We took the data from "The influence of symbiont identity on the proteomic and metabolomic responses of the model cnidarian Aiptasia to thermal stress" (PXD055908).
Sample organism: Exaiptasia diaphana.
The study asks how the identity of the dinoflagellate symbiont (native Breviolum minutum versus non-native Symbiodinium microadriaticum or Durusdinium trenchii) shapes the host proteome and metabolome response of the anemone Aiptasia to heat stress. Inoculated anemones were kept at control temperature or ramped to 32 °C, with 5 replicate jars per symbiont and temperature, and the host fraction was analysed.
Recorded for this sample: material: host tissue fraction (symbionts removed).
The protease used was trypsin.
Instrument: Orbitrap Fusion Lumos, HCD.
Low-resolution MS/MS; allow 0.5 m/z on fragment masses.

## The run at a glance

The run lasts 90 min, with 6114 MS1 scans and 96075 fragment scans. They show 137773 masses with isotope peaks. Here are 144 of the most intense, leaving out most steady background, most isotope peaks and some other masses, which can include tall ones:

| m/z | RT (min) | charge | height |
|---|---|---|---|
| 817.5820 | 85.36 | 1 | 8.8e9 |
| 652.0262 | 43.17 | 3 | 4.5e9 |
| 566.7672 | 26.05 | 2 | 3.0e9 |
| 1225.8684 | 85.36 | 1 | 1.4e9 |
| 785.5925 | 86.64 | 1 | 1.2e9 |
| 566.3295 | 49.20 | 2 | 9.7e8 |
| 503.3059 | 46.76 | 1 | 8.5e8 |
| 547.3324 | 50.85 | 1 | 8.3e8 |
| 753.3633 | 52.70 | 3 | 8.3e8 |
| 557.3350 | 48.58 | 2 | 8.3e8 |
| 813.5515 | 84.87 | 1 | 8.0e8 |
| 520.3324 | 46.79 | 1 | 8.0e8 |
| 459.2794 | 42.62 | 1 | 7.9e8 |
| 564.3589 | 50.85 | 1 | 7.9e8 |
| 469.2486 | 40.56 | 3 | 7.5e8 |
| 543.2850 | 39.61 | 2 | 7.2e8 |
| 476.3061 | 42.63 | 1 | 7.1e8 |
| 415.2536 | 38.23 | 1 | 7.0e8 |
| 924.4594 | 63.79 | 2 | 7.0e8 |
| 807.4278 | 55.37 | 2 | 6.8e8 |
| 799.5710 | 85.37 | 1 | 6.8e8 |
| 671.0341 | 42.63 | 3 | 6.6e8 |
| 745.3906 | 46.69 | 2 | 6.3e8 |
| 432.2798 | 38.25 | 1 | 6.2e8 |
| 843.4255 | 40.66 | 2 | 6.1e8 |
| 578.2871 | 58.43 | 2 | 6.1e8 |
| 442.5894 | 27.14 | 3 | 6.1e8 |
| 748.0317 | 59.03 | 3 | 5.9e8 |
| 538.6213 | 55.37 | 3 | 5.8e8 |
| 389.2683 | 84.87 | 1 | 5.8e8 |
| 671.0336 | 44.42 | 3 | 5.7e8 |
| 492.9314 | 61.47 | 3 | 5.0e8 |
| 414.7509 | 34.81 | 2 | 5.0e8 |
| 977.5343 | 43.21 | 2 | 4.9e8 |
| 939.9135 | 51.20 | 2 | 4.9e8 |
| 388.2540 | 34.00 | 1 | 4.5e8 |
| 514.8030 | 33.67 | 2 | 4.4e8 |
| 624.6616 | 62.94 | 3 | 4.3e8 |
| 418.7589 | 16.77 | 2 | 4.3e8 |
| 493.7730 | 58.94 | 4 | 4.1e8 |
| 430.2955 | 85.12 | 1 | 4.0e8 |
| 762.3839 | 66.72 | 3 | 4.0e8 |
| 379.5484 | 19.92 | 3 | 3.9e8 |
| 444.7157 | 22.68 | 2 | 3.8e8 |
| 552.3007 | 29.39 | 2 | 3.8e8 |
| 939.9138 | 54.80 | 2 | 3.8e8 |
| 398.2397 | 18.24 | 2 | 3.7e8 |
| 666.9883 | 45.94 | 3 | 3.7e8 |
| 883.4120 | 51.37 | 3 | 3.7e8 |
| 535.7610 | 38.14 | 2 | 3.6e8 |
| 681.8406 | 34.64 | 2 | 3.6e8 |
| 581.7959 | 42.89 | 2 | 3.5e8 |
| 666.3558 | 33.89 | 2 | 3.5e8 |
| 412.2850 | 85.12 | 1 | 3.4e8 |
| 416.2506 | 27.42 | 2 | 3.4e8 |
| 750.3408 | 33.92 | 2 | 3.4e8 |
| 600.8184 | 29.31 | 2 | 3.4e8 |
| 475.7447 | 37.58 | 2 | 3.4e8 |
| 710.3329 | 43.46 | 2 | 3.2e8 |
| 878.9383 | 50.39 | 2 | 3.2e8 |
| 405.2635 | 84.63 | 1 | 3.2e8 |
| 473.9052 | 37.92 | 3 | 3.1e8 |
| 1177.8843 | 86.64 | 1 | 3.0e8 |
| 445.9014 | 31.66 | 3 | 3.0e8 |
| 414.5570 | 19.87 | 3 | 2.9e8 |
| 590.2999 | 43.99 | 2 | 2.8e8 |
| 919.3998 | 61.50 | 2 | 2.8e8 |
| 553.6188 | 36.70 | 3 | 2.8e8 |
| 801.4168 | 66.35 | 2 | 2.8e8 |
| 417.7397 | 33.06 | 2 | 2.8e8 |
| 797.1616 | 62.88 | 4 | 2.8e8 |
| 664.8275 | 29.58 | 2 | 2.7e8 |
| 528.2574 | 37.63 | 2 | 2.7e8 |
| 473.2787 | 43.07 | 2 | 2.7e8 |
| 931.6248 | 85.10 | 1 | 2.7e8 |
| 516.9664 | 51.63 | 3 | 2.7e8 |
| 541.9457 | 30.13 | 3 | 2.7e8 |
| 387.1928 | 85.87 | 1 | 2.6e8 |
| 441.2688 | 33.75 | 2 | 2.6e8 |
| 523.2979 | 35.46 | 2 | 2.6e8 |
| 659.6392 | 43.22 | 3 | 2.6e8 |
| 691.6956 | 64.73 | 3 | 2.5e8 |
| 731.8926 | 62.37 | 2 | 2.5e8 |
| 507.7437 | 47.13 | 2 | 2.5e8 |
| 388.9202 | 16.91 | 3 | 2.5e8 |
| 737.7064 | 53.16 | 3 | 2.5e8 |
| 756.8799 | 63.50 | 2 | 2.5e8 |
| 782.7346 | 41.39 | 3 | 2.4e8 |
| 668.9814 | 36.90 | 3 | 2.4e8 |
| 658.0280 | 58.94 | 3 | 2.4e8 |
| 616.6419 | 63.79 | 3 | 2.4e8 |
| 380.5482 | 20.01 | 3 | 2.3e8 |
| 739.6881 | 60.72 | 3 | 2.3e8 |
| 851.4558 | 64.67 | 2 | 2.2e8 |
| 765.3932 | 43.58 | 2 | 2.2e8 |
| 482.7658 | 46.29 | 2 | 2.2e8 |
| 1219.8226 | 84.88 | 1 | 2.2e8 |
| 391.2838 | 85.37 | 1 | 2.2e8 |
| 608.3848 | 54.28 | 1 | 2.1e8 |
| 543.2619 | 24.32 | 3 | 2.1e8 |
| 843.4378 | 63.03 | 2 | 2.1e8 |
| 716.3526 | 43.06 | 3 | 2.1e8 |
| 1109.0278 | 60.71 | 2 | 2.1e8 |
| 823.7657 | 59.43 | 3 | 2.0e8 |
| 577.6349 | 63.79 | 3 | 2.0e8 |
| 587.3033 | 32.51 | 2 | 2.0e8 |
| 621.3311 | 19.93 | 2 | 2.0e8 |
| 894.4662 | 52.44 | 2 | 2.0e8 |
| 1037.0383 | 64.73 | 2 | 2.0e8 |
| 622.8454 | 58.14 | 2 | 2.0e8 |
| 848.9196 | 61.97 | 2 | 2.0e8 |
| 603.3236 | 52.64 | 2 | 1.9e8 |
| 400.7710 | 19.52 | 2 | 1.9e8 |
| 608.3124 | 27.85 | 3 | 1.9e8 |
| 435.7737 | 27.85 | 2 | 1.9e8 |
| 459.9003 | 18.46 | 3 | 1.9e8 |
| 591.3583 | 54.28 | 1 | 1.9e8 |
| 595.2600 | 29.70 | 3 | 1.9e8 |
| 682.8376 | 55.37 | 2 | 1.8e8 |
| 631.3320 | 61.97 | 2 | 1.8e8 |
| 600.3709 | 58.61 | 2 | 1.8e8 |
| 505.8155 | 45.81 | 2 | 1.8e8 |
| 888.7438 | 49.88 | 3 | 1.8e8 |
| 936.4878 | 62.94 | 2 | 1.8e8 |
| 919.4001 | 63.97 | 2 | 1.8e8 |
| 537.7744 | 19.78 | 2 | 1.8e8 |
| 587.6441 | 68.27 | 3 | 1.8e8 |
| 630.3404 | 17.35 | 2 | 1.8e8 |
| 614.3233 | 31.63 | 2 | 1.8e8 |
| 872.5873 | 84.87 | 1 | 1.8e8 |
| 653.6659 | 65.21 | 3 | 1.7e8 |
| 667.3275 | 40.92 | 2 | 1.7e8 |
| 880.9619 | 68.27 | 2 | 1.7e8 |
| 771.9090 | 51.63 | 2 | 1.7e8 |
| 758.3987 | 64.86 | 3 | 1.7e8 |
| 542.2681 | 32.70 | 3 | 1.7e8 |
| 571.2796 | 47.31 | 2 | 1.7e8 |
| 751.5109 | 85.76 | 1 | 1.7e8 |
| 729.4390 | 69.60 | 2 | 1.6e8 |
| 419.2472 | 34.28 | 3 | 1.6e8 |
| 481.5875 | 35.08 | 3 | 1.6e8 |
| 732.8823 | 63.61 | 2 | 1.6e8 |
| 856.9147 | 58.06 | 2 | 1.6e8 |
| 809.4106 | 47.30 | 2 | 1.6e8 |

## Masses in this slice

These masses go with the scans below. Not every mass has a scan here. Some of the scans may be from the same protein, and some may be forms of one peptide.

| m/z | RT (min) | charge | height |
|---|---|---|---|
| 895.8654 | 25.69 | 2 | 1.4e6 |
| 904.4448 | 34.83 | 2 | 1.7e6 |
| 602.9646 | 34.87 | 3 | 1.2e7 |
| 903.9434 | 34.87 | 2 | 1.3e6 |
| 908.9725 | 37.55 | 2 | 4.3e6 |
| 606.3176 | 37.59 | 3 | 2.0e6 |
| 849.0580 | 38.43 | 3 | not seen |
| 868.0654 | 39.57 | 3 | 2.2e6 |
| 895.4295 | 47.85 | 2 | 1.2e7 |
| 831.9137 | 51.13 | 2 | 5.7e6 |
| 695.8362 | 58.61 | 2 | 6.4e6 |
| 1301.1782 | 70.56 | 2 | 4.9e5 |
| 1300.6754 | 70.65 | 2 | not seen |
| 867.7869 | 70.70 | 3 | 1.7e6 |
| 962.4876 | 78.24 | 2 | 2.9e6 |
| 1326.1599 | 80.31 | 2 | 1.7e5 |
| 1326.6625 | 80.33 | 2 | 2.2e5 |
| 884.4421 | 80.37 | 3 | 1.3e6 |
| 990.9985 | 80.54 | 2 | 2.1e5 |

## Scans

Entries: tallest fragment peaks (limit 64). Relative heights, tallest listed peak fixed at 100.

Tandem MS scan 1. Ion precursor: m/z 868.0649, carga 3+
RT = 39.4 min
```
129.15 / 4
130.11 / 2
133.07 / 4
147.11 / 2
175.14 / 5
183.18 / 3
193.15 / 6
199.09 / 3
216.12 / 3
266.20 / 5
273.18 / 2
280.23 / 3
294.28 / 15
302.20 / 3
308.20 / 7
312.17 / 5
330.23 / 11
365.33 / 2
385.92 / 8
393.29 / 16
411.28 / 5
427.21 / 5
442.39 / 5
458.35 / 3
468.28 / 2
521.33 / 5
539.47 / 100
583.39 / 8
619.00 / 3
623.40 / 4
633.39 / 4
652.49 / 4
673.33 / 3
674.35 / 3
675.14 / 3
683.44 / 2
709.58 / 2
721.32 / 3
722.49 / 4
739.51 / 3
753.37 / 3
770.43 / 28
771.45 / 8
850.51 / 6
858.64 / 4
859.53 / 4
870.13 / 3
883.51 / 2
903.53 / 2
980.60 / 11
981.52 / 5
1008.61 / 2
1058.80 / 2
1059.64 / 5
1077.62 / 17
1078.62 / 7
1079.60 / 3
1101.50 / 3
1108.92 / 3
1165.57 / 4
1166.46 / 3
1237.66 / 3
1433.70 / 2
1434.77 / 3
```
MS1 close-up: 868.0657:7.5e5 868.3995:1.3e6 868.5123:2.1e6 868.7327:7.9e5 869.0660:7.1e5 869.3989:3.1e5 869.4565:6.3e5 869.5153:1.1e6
Interpreted peaks: 175.14 y1 +R, 458.35 y4 +PAD, 673.33 y7 +GGT, 770.43 y8 +P, 385.92 y8²⁺, 883.51 y9 +L, 442.39 y9²⁺, 980.60 y10 +P, 1077.62 y11 +P, 539.47 y11²⁺, 1237.66 y12 +C[Carbamidomethyl], 308.20 b2 +[Carbamidomethyl]-YS, 468.28 b3 +C[Carbamidomethyl], 721.32 b5 +PR, 1165.57 b9, 583.39 b9²⁺, 683.44 b11²⁺ +VT, 273.18 y2-NH3, 753.37 y8-NH3, 193.15 a1, 771.45 y8+i, 981.52 y10+i, 1078.62 y11+i, 1166.46 b9+i
Assignment: [Carbamidomethyl]-YSC[Carbamidomethyl]PRPM[Oxidation]AEVTC[Carbamidomethyl]PPLPGGTPADR
Estimated confidence: fair, 65%
Other candidates: none of these, speculative, 35%
Protein: Uncharacterized protein (A0A913X0D5), if the peptide is right

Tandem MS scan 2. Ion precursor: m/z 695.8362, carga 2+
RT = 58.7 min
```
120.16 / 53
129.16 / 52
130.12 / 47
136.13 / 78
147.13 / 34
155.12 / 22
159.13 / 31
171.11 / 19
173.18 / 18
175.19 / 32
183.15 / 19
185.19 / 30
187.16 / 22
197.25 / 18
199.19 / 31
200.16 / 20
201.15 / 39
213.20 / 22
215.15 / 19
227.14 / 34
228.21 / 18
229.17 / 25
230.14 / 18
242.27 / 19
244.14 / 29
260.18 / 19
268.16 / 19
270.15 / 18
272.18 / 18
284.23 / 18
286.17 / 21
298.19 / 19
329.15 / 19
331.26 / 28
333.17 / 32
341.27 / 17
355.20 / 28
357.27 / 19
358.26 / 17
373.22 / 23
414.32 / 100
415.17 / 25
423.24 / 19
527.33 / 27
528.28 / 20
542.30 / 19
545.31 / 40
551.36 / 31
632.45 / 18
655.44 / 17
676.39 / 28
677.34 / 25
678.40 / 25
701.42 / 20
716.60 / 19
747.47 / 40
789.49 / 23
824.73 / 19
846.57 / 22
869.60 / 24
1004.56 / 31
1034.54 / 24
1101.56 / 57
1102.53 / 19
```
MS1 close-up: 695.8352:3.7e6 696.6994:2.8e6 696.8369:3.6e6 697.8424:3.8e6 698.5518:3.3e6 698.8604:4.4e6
Interpreted peaks: 147.13 y1 +K, 260.18 y2 +L, 414.32 y4 +PG, 527.33 y5 +I, 747.47 y7 +GY, 846.57 y8 +V, 213.20 b2 +[Gln->pyro-Glu]-QT, 373.22 b3 +C[Carbamidomethyl], 545.31 b5 +GD, 701.42 b7 +VG, 129.16 y1-H2O, 242.27 y2-H2O, 355.20 b3-H2O, 185.19 a2, 136.13 Imm-Y, 415.17 y4+i
Assignment: [Gln->pyro-Glu]-QTC[Carbamidomethyl]GDVGYIPGLK
Estimated confidence: firm, 99%
Protein: Uncharacterized protein (A0A913X0D5)

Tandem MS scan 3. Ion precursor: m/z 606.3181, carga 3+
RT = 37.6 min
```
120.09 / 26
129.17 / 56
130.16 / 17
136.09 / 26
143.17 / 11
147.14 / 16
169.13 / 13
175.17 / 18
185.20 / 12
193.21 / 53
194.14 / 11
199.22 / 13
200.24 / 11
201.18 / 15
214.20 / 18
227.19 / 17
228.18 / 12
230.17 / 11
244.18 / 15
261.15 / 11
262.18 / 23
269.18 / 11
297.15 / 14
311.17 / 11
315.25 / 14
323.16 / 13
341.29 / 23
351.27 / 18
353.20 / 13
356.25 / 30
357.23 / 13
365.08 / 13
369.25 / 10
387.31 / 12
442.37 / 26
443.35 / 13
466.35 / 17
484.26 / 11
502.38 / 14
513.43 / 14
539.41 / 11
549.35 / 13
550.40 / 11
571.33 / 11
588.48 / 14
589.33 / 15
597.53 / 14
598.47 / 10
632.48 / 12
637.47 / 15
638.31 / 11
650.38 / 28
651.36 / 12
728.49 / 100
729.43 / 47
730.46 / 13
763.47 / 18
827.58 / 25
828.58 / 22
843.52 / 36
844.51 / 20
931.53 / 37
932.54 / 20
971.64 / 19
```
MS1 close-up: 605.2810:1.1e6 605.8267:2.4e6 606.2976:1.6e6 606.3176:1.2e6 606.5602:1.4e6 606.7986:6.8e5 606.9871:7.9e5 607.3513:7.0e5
Interpreted peaks: 175.17 y1 +R, 262.18 y2 +S, 549.35 y5 +TAD, 650.38 y6 +T, 763.47 y7 +I, 931.53 y9 +PA, 466.35 y9²⁺, 315.25 b4, 244.18 y2-H2O, 651.36 y6+i, 932.54 y9+i
Assignment: GGSIITTQQPAITTADSR
Estimated confidence: good, 90%
Protein: Alpha-glucosidase (A0A913X4P1)

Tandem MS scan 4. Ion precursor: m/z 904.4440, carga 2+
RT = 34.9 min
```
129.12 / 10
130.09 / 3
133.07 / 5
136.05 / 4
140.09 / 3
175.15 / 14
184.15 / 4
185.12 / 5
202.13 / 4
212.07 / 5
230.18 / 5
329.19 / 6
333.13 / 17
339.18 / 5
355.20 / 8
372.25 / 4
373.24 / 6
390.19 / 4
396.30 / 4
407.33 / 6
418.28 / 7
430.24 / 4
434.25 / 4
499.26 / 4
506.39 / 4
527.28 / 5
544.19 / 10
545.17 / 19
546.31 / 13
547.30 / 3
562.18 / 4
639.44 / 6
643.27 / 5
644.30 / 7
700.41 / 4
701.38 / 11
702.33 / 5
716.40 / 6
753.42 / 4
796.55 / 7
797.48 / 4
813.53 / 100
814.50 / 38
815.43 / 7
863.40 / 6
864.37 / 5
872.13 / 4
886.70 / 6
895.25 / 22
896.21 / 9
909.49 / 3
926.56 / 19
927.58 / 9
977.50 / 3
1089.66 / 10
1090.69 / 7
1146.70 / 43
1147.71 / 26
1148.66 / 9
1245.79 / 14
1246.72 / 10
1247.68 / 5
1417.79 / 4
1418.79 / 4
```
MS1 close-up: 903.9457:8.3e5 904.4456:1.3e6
Interpreted peaks: 175.15 y1 +R, 418.28 y3 +QD, 716.40 y6 +GLK, 813.53 y7 +P, 926.56 y8 +I, 1089.66 y9 +Y, 1146.70 y10 +G, 1245.79 y11 +V, 1417.79 y13 +GD, 230.18 b2 +QT, 390.19 b3 +C[Carbamidomethyl], 562.18 b5 +GD, 796.55 y7-NH3, 909.49 y8-NH3, 212.07 b2-H2O, 372.25 b3-H2O, 373.24 b3-NH3, 430.24 b4-NH3, 544.19 b5-H2O, 545.17 b5-NH3, 643.27 b6-H2O, 644.30 b6-NH3, 701.38 b7-NH3, 863.40 b8-H2O, 977.50 b9-NH3, 202.13 a2, 895.25 precursor-H2O²⁺, 136.05 Imm-Y, 702.33 b7-NH3+i, 797.48 y7-NH3+i, 814.50 y7+i, 927.58 y8+i, 1090.69 y9+i, 1147.71 y10+i, 1246.72 y11+i, 1418.79 y13+i
Assignment: QTC[Carbamidomethyl]GDVGYIPGLKQDR via the M+1 peak
Estimated confidence: firm, 99%
Protein: Uncharacterized protein (A0A913X0D5)

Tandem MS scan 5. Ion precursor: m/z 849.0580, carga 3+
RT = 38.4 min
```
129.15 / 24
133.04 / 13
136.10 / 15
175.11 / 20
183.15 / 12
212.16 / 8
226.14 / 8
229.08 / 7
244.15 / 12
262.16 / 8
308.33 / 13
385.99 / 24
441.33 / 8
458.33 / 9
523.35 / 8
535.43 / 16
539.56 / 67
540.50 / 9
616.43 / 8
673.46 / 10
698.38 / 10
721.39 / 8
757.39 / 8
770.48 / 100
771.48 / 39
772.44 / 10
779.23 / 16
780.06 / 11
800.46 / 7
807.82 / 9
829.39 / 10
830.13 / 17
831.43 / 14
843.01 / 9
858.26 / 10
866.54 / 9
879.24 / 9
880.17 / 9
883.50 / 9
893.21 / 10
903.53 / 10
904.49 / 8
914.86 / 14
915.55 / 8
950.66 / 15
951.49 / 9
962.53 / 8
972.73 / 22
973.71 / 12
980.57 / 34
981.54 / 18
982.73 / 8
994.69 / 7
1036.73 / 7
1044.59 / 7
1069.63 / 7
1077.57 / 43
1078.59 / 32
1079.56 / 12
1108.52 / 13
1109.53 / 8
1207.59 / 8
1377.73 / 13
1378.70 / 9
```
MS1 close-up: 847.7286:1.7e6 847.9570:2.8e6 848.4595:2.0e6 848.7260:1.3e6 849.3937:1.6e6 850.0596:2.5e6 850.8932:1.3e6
Interpreted peaks: 175.11 y1 +R, 458.33 y4 +PAD, 616.43 y6 +GT, 673.46 y7 +G, 770.48 y8 +P, 385.99 y8²⁺, 883.50 y9 +L, 980.57 y10 +P, 1077.57 y11 +P, 539.56 y11²⁺, 893.21 y17²⁺, 1108.52 b9, 1207.59 b10 +V, 1044.59 b19²⁺, 441.33 y4-NH3, 866.54 y9-NH3, 962.53 y10-H2O, 136.10 Imm-Y, 771.48 y8+i, 981.54 y10+i, 1078.59 y11+i, 1109.53 b9+i
Assignment: YSC[Carbamidomethyl]PRPM[Oxidation]AEVTC[Carbamidomethyl]PPLPGGTPADR
Estimated confidence: firm, 99%
Protein: Uncharacterized protein (A0A913X0D5)

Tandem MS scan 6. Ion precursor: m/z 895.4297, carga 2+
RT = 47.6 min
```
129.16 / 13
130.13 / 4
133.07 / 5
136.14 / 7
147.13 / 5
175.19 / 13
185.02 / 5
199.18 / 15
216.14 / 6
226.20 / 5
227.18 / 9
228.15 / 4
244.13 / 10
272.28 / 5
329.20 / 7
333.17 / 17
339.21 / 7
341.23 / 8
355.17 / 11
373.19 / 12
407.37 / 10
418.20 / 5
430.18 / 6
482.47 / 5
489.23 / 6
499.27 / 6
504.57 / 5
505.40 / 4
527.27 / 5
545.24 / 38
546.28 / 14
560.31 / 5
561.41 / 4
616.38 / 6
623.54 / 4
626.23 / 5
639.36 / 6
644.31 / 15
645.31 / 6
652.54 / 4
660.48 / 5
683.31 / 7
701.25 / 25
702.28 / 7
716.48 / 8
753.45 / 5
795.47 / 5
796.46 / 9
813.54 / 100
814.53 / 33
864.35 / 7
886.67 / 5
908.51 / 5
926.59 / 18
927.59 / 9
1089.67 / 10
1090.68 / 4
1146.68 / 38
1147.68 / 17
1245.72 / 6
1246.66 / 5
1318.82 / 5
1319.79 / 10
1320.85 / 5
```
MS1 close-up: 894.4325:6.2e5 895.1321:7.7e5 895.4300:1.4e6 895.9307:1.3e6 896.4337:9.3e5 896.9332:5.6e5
Relative to scan 2, the neutral mass is about 399.19 Da heavier. Shared peaks include scan 2's b3, b5 and b7. Moved by the same mass: scan 2's y4 to 813.54 (y7 here), y5 to 926.59 (y8 here), y7 to 1146.68 (y10 here), y8 to 1245.72 (y11 here).
Interpreted peaks: 175.19 y1 +R, 418.20 y3 +QD, 716.48 y6 +GLK, 813.54 y7 +P, 926.59 y8 +I, 1089.67 y9 +Y, 1146.68 y10 +G, 1245.72 y11 +V, 623.54 y11²⁺, 373.19 b3 +[Gln->pyro-Glu]-QTC[Carbamidomethyl], 430.18 b4 +G, 545.24 b5 +D, 644.31 b6 +V, 701.25 b7 +G, 864.35 b8 +Y, 272.28 y2-H2O, 795.47 y7-H2O, 796.46 y7-NH3, 908.51 y8-H2O, 355.17 b3-H2O, 527.27 b5-H2O, 626.23 b6-H2O, 683.31 b7-H2O, 616.38 a6, 886.67 precursor-H2O²⁺, 136.14 Imm-Y, 645.31 b6+i, 702.28 b7+i, 814.53 y7+i, 927.59 y8+i, 1090.68 y9+i, 1147.68 y10+i, 1246.66 y11+i
Assignment: [Gln->pyro-Glu]-QTC[Carbamidomethyl]GDVGYIPGLKQDR
Estimated confidence: firm, 99%
Protein: Uncharacterized protein (A0A913X0D5)

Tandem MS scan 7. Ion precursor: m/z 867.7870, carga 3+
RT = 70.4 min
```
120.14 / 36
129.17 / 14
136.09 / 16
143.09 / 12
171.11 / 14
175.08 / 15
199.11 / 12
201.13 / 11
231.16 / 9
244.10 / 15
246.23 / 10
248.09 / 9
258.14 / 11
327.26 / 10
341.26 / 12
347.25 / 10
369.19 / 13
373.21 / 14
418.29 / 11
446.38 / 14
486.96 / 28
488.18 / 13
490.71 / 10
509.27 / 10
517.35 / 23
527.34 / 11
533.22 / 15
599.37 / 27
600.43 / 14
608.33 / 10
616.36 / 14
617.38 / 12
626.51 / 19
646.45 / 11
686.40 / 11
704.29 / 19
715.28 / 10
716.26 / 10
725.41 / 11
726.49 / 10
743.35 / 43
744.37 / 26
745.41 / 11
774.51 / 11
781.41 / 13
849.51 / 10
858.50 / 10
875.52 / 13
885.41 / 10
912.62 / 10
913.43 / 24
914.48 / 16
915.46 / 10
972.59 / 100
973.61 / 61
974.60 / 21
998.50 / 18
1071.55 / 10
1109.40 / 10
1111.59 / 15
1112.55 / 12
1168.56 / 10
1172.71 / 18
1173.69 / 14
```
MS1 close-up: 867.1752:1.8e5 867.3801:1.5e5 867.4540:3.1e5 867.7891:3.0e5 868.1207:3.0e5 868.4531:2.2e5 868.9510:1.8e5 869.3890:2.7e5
Interpreted peaks: 248.09 y2 +TK, 347.25 y3 +V, 446.38 y4 +V, 646.45 y6 +SI, 774.51 y7 +Q, 875.52 y8 +T, 972.59 y9 +P, 486.96 y9²⁺, 1071.55 y10 +V, 1172.71 y11 +T, 171.11 b2 +GI, 913.43 b8, 1111.59 b10 +PT, 1168.56 b11 +G, 129.17 y1-H2O, 231.16 y2-NH3, 858.50 y8-NH3, 143.09 a2, 885.41 a8, 120.14 Imm-F, 914.48 b8+i, 973.61 y9+i, 1112.55 b10+i, 1173.69 y11+i
Assignment: GIPC[Carbamidomethyl]DC[Carbamidomethyl]PIPTGLFTVPTQSIVVTK via the M+1 peak
Estimated confidence: firm, 99%
Protein: SUEL-type lectin domain-containing protein (A0A913YAG0)

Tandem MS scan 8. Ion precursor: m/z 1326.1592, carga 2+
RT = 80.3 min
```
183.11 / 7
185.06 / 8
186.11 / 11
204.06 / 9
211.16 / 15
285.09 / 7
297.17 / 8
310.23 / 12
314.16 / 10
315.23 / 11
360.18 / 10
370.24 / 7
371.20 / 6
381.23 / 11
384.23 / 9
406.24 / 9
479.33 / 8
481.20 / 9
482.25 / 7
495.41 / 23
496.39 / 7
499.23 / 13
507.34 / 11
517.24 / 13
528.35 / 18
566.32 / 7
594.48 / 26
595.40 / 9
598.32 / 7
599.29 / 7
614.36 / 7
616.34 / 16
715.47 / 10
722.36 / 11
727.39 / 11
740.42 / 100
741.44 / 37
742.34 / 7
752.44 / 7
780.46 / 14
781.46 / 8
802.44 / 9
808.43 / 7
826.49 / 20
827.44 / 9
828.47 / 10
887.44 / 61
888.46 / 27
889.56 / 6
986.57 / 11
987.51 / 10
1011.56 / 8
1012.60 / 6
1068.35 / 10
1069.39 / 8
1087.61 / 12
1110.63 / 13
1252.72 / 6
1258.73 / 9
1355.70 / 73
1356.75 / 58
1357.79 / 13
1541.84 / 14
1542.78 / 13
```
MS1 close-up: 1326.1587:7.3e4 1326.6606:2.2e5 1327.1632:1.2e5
Interpreted peaks: 381.23 y3 +FSK, 528.35 y4 +F, 740.42 y6 +PD, 887.44 y7 +F, 986.57 y8 +V, 1087.61 y9 +T, 1258.73 y11 +GN, 1355.70 y12 +P, 1541.84 y13 +W, 1068.35 y19²⁺, 517.24 b5, 614.36 b6 +P, 727.39 b7 +L, 826.49 b8 +V, 1011.56 b10 +GQ, 1110.63 b11 +V, 722.36 y6-H2O, 185.06 b2-H2O, 314.16 b3-H2O, 499.23 b5-H2O, 808.43 b8-H2O, 741.44 y6+i, 827.44 b8+i, 888.46 y7+i, 1012.60 b10+i, 1356.75 y12+i, 1542.78 y13+i
Assignment: TTEGQPLVGQVWPGNTVFPDFFSK
Estimated confidence: firm, 99%
Protein: Alpha-glucosidase (A0A913X4P1)

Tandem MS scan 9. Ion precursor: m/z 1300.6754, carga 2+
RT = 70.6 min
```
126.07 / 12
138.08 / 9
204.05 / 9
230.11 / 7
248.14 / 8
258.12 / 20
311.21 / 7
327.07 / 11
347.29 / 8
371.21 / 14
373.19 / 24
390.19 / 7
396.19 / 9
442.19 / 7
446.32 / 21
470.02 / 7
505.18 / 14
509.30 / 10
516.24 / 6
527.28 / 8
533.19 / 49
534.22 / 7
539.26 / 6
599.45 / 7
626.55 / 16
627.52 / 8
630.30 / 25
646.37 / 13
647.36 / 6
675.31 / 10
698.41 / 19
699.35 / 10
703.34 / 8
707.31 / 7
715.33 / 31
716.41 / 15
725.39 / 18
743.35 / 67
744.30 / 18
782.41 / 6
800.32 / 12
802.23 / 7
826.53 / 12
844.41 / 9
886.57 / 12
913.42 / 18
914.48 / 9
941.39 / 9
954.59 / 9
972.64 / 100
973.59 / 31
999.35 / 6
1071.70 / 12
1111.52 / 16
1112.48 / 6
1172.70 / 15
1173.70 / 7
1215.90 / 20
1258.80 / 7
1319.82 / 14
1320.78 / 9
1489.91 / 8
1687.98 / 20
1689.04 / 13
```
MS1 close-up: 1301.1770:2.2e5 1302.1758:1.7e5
Interpreted peaks: 248.14 y2 +TK, 347.29 y3 +V, 446.32 y4 +V, 646.37 y6 +SI, 972.64 y9 +PTQ, 1071.70 y10 +V, 1172.70 y11 +T, 1319.82 y12 +F, 1489.91 y14 +GL, 1687.98 y16 +PT, 844.41 y16²⁺, 1215.90 y22²⁺, 703.34 b6, 800.32 b7 +P, 913.42 b8 +I, 1111.52 b10 +PT, 230.11 y2-H2O, 954.59 y9-H2O, 782.41 b7-H2O, 675.31 a6, 647.36 y6+i, 914.48 b8+i, 973.59 y9+i, 1112.48 b10+i, 1173.70 y11+i, 1320.78 y12+i, 1689.04 y16+i
Assignment: GIPC[Carbamidomethyl]DC[Carbamidomethyl]PIPTGLFTVPTQSIVVTK
Estimated confidence: firm, 98%
Protein: SUEL-type lectin domain-containing protein (A0A913YAG0)

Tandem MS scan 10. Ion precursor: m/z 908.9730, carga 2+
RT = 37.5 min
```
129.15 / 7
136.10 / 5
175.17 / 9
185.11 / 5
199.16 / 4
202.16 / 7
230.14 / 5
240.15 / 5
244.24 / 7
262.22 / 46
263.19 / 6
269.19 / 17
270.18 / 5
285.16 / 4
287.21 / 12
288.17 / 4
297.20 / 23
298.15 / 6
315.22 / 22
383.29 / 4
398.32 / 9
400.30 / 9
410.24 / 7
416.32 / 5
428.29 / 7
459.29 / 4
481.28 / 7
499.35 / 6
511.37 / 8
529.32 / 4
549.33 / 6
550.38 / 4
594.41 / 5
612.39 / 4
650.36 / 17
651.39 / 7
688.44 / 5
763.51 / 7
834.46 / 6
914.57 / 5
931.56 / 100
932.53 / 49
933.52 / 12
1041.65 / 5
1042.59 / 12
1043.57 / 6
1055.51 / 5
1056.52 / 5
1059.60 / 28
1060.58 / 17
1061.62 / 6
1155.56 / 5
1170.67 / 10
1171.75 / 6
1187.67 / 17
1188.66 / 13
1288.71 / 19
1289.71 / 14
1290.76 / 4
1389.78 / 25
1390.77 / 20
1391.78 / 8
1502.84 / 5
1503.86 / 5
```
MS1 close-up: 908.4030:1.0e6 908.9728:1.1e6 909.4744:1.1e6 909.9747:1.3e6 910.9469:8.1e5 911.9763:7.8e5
Same neutral mass as scan 3, at another charge and at about the same time. Shared peaks include scan 3's b4, y1, y2, y5, y6, y7 and y9.
Interpreted peaks: 175.17 y1 +R, 262.22 y2 +S, 549.33 y5 +TAD, 650.36 y6 +T, 763.51 y7 +I, 834.46 y8 +A, 931.56 y9 +P, 1059.60 y10 +Q, 1187.67 y11 +Q, 594.41 y11²⁺, 1288.71 y12 +T, 1389.78 y13 +T, 1502.84 y14 +I, 202.16 b3 +GGS, 315.22 b4 +I, 428.29 b5 +I, 529.32 b6 +T, 244.24 y2-H2O, 914.57 y9-NH3, 1041.65 y10-H2O, 1042.59 y10-NH3, 1170.67 y11-NH3, 185.11 b3-NH3, 297.20 b4-H2O, 410.24 b5-H2O, 511.37 b6-H2O, 612.39 b7-H2O, 287.21 a4, 400.30 a5, 651.39 y6+i, 932.53 y9+i, 1043.57 y10-NH3+i, 1060.58 y10+i, 1171.75 y11-NH3+i, 1188.66 y11+i, 1289.71 y12+i, 1390.77 y13+i, 1503.86 y14+i
Assignment: GGSIITTQQPAITTADSR
Estimated confidence: firm, 99%
Protein: Alpha-glucosidase (A0A913X4P1)

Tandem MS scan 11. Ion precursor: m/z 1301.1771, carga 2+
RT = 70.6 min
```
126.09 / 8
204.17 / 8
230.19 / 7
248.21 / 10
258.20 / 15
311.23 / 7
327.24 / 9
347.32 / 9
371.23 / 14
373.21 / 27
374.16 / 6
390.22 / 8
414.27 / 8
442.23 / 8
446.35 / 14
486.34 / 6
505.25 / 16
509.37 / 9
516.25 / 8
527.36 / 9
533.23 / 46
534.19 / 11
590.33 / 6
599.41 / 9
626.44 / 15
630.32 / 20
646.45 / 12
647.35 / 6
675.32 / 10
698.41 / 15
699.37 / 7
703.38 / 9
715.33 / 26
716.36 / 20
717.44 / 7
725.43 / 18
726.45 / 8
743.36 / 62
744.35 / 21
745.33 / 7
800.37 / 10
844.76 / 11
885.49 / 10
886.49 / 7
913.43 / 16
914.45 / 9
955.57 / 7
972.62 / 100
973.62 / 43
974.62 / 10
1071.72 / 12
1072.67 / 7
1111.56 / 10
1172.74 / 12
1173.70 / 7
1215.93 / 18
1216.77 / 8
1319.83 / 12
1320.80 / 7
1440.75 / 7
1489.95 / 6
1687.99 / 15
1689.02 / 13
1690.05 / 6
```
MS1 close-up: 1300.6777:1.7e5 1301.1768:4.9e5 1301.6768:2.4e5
Interpreted peaks: 248.21 y2 +TK, 347.32 y3 +V, 446.35 y4 +V, 646.45 y6 +SI, 972.62 y9 +PTQ, 1071.72 y10 +V, 1172.74 y11 +T, 1319.83 y12 +F, 1489.95 y14 +GL, 1687.99 y16 +PT, 844.76 y16²⁺, 1215.93 y22²⁺, 703.38 b6, 800.37 b7 +P, 913.43 b8 +I, 1111.56 b10 +PT, 230.19 y2-H2O, 955.57 y9-NH3, 675.32 a6, 885.49 a8, 647.35 y6+i, 914.45 b8+i, 973.62 y9+i, 1072.67 y10+i, 1173.70 y11+i, 1320.80 y12+i, 1689.02 y16+i
Assignment: GIPC[Carbamidomethyl]DC[Carbamidomethyl]PIPTGLFTVPTQSIVVTK via the M+1 peak
Estimated confidence: firm, 98%
Protein: SUEL-type lectin domain-containing protein (A0A913YAG0)

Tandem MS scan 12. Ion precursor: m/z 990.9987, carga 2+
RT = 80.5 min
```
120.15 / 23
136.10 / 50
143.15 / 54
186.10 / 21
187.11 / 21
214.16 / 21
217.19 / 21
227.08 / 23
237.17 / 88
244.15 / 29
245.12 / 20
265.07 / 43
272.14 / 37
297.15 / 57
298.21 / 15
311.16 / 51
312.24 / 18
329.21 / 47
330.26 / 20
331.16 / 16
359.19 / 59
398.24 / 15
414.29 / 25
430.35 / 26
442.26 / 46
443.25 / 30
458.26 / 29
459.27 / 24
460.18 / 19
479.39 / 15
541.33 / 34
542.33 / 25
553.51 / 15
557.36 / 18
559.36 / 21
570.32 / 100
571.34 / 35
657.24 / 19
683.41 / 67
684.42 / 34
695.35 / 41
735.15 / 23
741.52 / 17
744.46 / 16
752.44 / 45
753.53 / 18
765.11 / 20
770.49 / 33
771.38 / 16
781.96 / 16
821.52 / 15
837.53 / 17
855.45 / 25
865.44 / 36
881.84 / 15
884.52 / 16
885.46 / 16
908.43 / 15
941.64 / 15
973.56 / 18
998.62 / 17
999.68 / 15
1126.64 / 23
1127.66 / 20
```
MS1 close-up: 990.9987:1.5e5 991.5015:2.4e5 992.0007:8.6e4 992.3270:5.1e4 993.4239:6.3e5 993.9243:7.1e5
Interpreted peaks: 297.15 y2 +YD, 398.24 y3 +T, 855.45 y7, 272.14 b2 +[Carbamidomethyl]-IT, 329.21 b3 +G, 442.26 b4 +L, 570.32 b5 +Q, 683.41 b6 +L, 770.49 b7 +S, 998.62 b9 +LD, 1126.64 b10 +Q, 311.16 b3-H2O, 752.44 b7-H2O, 143.15 a1, 244.15 a2, 414.29 a4, 120.15 Imm-F, 136.10 Imm-Y, 571.34 b5+i, 684.42 b6+i, 771.38 b7+i, 1127.66 b10+i
Assignment: [Carbamidomethyl]-ITGLQLSLDQPFNVTYD
Estimated confidence: fair, 75%
Other candidates: none of these, speculative, 25%
Protein: Alpha-glucosidase (A0A913X4P1), if the peptide is right

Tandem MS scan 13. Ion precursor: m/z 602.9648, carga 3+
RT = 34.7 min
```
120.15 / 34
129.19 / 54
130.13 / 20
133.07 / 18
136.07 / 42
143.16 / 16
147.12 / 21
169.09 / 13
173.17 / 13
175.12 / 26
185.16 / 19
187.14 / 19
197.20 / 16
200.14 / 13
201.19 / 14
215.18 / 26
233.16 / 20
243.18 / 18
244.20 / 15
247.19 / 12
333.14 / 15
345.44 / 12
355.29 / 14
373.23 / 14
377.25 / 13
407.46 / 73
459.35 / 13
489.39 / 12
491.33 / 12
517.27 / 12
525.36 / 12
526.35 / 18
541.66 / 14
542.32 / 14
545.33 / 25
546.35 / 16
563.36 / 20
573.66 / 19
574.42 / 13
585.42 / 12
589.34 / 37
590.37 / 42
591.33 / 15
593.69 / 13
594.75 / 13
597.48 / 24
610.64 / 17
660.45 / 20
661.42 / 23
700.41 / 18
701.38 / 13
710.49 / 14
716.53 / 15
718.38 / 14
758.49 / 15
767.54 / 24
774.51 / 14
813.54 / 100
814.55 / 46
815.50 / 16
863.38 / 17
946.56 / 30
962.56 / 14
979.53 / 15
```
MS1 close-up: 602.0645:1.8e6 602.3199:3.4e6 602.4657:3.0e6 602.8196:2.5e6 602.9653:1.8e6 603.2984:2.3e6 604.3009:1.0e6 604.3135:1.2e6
Against scan 6, the neutral mass is about 17.03 Da heavier. Recurring here: scan 6's y1, y6 and y7. Moved by the same mass: that scan's b6 to 661.42, b7 to 718.38.
Interpreted peaks: 175.12 y1 +R, 716.53 y6, 813.54 y7 +P, 407.46 y7²⁺, 661.42 b6, 718.38 b7 +G, 373.23 b3-NH3, 545.33 y9²⁺ or b5-NH3, 700.41 b7-H2O or y13-H2O²⁺, 136.07 Imm-Y, 814.55 y7+i
Assignment: QTC[Carbamidomethyl]GDVGYIPGLKQDR
Estimated confidence: good, 90%
Protein: Uncharacterized protein (A0A913X0D5)

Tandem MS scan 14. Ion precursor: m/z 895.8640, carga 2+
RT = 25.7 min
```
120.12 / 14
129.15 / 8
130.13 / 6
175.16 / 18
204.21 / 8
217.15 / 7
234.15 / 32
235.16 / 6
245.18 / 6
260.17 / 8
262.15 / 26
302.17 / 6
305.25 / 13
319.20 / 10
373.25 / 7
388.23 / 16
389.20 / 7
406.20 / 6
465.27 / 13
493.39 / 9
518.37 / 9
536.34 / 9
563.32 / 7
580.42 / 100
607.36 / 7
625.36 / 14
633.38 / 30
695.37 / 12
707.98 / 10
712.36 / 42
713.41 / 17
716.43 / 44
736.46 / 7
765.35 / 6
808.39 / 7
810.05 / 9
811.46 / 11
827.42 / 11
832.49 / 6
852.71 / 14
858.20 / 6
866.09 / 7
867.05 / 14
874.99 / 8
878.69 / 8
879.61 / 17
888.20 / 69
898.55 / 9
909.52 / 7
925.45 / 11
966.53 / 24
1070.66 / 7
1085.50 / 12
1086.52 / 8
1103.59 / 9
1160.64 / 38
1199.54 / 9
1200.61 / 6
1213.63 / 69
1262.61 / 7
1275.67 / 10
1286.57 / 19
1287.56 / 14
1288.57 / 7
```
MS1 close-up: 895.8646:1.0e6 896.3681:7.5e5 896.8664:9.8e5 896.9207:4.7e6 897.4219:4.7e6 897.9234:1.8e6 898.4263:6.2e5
Interpreted peaks: 204.21 y2 +GK, 305.25 y3 +T, 465.27 y4 +C[Carbamidomethyl], 625.36 y5 +C[Carbamidomethyl], 712.36 y6 +S, 811.46 y7 +V, 925.45 y8 +N, 1085.50 y9 +C[Carbamidomethyl], 1199.54 y10 +N, 1286.57 y11 +S, 765.35 y14²⁺ +GSV, 262.15 b2 +NF, 319.20 b3 +G, 406.20 b4 +S, 129.15 y1-H2O, 607.36 y5-H2O, 695.37 y6-NH3, 245.18 b2-NH3, 302.17 b3-NH3, 388.23 b4-H2O, 234.15 a2, 120.12 Imm-F, 713.41 y6+i, 1086.52 y9+i, 1200.61 y10+i, 1287.56 y11+i
Assignment: NFGSVSNC[Carbamidomethyl]NVSC[Carbamidomethyl]C[Carbamidomethyl]TGK
Estimated confidence: firm, 99%
Protein: Uncharacterized protein (A0A913X0D5)

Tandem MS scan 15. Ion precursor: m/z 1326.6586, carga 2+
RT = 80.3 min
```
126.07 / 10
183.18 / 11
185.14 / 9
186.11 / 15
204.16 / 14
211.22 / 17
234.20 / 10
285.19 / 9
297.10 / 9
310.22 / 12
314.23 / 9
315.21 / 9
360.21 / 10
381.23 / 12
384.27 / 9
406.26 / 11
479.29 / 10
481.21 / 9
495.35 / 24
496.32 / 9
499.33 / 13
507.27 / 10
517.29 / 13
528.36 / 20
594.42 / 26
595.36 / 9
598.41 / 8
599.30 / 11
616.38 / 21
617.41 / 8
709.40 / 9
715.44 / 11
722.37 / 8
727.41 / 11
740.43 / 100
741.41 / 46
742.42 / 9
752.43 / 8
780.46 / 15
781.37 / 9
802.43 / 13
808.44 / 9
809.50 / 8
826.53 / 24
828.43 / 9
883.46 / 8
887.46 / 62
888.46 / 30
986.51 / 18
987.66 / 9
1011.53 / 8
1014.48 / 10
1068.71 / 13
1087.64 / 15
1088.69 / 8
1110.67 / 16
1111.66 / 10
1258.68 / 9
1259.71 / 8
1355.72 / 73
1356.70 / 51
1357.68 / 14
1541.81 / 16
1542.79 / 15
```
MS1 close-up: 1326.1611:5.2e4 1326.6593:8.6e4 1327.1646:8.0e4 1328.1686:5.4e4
Interpreted peaks: 234.20 y2 +SK, 381.23 y3 +F, 528.36 y4 +F, 740.43 y6 +PD, 887.46 y7 +F, 986.51 y8 +V, 1087.64 y9 +T, 1258.68 y11 +GN, 1355.72 y12 +P, 1541.81 y13 +W, 517.29 b5, 727.41 b7 +PL, 826.53 b8 +V, 883.46 b9 +G, 1011.53 b10 +Q, 1110.67 b11 +V, 722.37 y6-H2O, 185.14 b2-H2O, 314.23 b3-H2O, 499.33 b5-H2O, 709.40 b7-H2O, 808.44 b8-H2O, 741.41 y6+i, 888.46 y7+i, 987.66 y8+i, 1088.69 y9+i, 1111.66 b11+i, 1259.71 y11+i, 1356.70 y12+i, 1542.79 y13+i
Assignment: TTEGQPLVGQVWPGNTVFPDFFSK via the M+1 peak
Estimated confidence: good, 95%
Protein: Alpha-glucosidase (A0A913X4P1)

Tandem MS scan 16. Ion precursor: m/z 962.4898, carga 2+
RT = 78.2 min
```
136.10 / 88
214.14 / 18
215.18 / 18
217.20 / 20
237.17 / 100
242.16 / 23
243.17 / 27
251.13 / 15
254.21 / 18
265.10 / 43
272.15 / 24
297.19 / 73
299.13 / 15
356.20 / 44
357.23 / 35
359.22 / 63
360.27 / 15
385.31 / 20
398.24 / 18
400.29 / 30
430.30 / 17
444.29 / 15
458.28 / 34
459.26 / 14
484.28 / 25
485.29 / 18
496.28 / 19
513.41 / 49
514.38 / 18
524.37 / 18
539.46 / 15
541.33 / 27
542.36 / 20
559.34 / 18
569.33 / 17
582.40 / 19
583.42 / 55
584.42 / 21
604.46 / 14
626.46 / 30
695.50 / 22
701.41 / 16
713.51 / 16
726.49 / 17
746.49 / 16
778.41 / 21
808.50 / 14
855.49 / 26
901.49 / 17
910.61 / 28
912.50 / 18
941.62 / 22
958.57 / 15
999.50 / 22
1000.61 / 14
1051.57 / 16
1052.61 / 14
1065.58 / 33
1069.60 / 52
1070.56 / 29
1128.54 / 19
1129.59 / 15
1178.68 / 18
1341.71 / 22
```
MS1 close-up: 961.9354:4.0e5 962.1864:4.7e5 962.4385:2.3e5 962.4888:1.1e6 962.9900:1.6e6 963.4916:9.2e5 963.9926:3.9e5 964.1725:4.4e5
Interpreted peaks: 297.19 y2 +YD, 398.24 y3 +T, 855.49 y7, 215.18 b2 +IT, 272.15 b3 +G, 385.31 b4 +L, 513.41 b5 +Q, 626.46 b6 +L, 713.51 b7 +S, 941.62 b9 +LD, 1069.60 b10 +Q, 254.21 b3-H2O, 496.28 b5-NH3, 695.50 b7-H2O, 808.50 b8-H2O, 1051.57 b10-H2O, 136.10 Imm-Y, 514.38 b5+i, 1070.56 b10+i
Assignment: ITGLQLSLDQPFNVTYD
Estimated confidence: firm, 99%
Protein: Alpha-glucosidase (A0A913X4P1)

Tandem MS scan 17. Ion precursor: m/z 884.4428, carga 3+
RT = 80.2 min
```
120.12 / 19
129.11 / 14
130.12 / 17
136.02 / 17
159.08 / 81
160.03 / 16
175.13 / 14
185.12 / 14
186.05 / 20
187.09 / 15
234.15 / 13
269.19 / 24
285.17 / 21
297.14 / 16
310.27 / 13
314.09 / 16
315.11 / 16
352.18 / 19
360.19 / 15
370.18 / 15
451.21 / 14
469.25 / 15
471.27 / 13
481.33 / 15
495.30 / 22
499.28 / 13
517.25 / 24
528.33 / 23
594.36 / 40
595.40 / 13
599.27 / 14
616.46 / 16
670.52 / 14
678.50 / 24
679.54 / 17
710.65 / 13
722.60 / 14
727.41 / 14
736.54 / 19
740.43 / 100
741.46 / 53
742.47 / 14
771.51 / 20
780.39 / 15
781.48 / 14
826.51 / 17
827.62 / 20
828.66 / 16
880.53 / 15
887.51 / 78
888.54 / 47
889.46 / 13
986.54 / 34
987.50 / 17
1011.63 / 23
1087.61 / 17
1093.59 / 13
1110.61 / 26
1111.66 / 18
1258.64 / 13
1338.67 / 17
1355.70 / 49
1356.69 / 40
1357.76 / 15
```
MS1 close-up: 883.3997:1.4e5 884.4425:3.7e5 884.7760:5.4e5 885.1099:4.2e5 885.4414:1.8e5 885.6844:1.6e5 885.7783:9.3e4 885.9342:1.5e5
The same neutral mass as scan 8, in a different charge state and at about the same time. The peaks in common include scan 8's b11, y4, y6, y7, y8, y9, y11 and y12.
Interpreted peaks: 234.15 y2 +SK, 528.33 y4 +FF, 740.43 y6 +PD, 887.51 y7 +F, 986.54 y8 +V, 1087.61 y9 +T, 1258.64 y11 +GN, 1355.70 y12 +P, 678.50 y12²⁺, 771.51 y13²⁺ +W, 517.25 b5, 727.41 b7 +PL, 826.51 b8 +V, 1011.63 b10 +GQ, 1110.61 b11 +V, 129.11 y1-H2O, 130.12 y1-NH3, 1338.67 y12-NH3, 185.12 b2-H2O, 314.09 b3-H2O, 499.28 b5-H2O, 1093.59 b11-NH3, 175.13 a2, 120.12 Imm-F, 159.08 Imm-W, 741.46 y6+i, 888.54 y7+i, 987.50 y8+i, 1111.66 b11+i, 1356.69 y12+i
Assignment: TTEGQPLVGQVWPGNTVFPDFFSK
Estimated confidence: firm, 99%
Protein: Alpha-glucosidase (A0A913X4P1)

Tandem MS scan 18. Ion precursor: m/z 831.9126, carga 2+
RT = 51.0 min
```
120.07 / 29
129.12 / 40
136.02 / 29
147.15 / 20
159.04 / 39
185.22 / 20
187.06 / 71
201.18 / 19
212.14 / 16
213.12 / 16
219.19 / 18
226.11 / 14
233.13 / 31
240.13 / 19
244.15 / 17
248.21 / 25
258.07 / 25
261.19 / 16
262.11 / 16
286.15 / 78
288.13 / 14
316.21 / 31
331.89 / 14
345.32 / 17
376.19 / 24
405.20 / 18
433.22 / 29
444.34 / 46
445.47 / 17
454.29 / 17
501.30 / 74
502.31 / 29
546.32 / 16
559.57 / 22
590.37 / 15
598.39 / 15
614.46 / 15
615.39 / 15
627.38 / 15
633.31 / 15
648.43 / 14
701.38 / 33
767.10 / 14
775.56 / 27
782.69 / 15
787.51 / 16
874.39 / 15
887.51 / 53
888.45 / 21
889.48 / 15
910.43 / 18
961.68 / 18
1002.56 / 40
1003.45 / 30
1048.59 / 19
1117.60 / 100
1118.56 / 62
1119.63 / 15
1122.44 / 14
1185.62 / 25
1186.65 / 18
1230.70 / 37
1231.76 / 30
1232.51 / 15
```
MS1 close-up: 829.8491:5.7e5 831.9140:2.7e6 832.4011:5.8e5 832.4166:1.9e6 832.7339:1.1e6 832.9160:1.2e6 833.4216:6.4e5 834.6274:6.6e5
Interpreted peaks: 147.15 y1 +K, 248.21 y2 +T, 444.34 y4 +PV, 501.30 y5 +G, 614.46 y6 +L, 701.38 y7 +S, 887.51 y9 +GE, 1002.56 y10 +D, 1117.60 y11 +D, 559.57 y11²⁺, 1230.70 y12 +I, 187.06 b2 +GE, 286.15 b3 +V, 433.22 b4 +F, 546.32 b5 +I, 129.12 y1-H2O, 159.04 a2, 258.07 a3, 405.20 a4, 633.31 a6, 120.07 Imm-F, 445.47 y4+i, 502.31 y5+i, 888.45 y9+i, 1003.45 y10+i, 1118.56 y11+i, 1231.76 y12+i
Assignment: GEVFIDDGESLGPVTK
Estimated confidence: firm, 99%
Protein: Alpha-glucosidase (A0A913X4P1)

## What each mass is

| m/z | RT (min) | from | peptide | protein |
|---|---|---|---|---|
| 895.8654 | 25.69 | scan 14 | NFGSVSNC[Carbamidomethyl]NVSC[Carbamidomethyl]C[Carbamidomethyl]TGK | Uncharacterized protein (A0A913X0D5) |
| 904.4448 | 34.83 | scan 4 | QTC[Carbamidomethyl]GDVGYIPGLKQDR via the M+1 peak | Uncharacterized protein (A0A913X0D5) |
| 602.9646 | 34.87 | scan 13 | QTC[Carbamidomethyl]GDVGYIPGLKQDR | Uncharacterized protein (A0A913X0D5) |
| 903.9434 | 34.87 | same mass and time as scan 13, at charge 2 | QTC[Carbamidomethyl]GDVGYIPGLKQDR | Uncharacterized protein (A0A913X0D5) |
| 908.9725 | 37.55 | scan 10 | GGSIITTQQPAITTADSR | Alpha-glucosidase (A0A913X4P1) |
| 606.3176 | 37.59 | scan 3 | GGSIITTQQPAITTADSR | Alpha-glucosidase (A0A913X4P1) |
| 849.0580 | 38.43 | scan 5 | YSC[Carbamidomethyl]PRPM[Oxidation]AEVTC[Carbamidomethyl]PPLPGGTPADR | Uncharacterized protein (A0A913X0D5) |
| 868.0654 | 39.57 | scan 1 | [Carbamidomethyl]-YSC[Carbamidomethyl]PRPM[Oxidation]AEVTC[Carbamidomethyl]PPLPGGTPADR (uncertain) | Uncharacterized protein (A0A913X0D5), if the peptide is right |
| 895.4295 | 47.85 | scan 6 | [Gln->pyro-Glu]-QTC[Carbamidomethyl]GDVGYIPGLKQDR | Uncharacterized protein (A0A913X0D5) |
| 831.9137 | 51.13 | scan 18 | GEVFIDDGESLGPVTK | Alpha-glucosidase (A0A913X4P1) |
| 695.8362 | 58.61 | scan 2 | [Gln->pyro-Glu]-QTC[Carbamidomethyl]GDVGYIPGLK | Uncharacterized protein (A0A913X0D5) |
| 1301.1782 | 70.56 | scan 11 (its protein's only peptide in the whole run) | GIPC[Carbamidomethyl]DC[Carbamidomethyl]PIPTGLFTVPTQSIVVTK via the M+1 peak | SUEL-type lectin domain-containing protein (A0A913YAG0) (rests on one peptide) |
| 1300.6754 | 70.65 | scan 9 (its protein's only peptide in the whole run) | GIPC[Carbamidomethyl]DC[Carbamidomethyl]PIPTGLFTVPTQSIVVTK | SUEL-type lectin domain-containing protein (A0A913YAG0) (rests on one peptide) |
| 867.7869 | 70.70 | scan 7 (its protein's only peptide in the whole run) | GIPC[Carbamidomethyl]DC[Carbamidomethyl]PIPTGLFTVPTQSIVVTK via the M+1 peak | SUEL-type lectin domain-containing protein (A0A913YAG0) (rests on one peptide) |
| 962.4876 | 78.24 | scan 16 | ITGLQLSLDQPFNVTYD | Alpha-glucosidase (A0A913X4P1) |
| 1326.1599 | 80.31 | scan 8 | TTEGQPLVGQVWPGNTVFPDFFSK | Alpha-glucosidase (A0A913X4P1) |
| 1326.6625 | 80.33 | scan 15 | TTEGQPLVGQVWPGNTVFPDFFSK via the M+1 peak | Alpha-glucosidase (A0A913X4P1) |
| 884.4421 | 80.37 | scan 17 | TTEGQPLVGQVWPGNTVFPDFFSK | Alpha-glucosidase (A0A913X4P1) |
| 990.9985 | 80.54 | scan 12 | [Carbamidomethyl]-ITGLQLSLDQPFNVTYD (uncertain) | Alpha-glucosidase (A0A913X4P1), if the peptide is right |

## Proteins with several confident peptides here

- Scans 2, 4, 5, 6, 13 and 14: 4 peptides of Uncharacterized protein (A0A913X0D5). These scans cover residues 54-76, 188-203 and 238-253 of its 321 residues. Scan 1 may belong here too.
- Scans 3, 8, 10, 15, 16, 17 and 18: 4 peptides of Alpha-glucosidase (A0A913X4P1). These scans cover residues 235-258, 572-589, 609-624 and 690-706 of its 706 residues. Scan 12 may belong here too.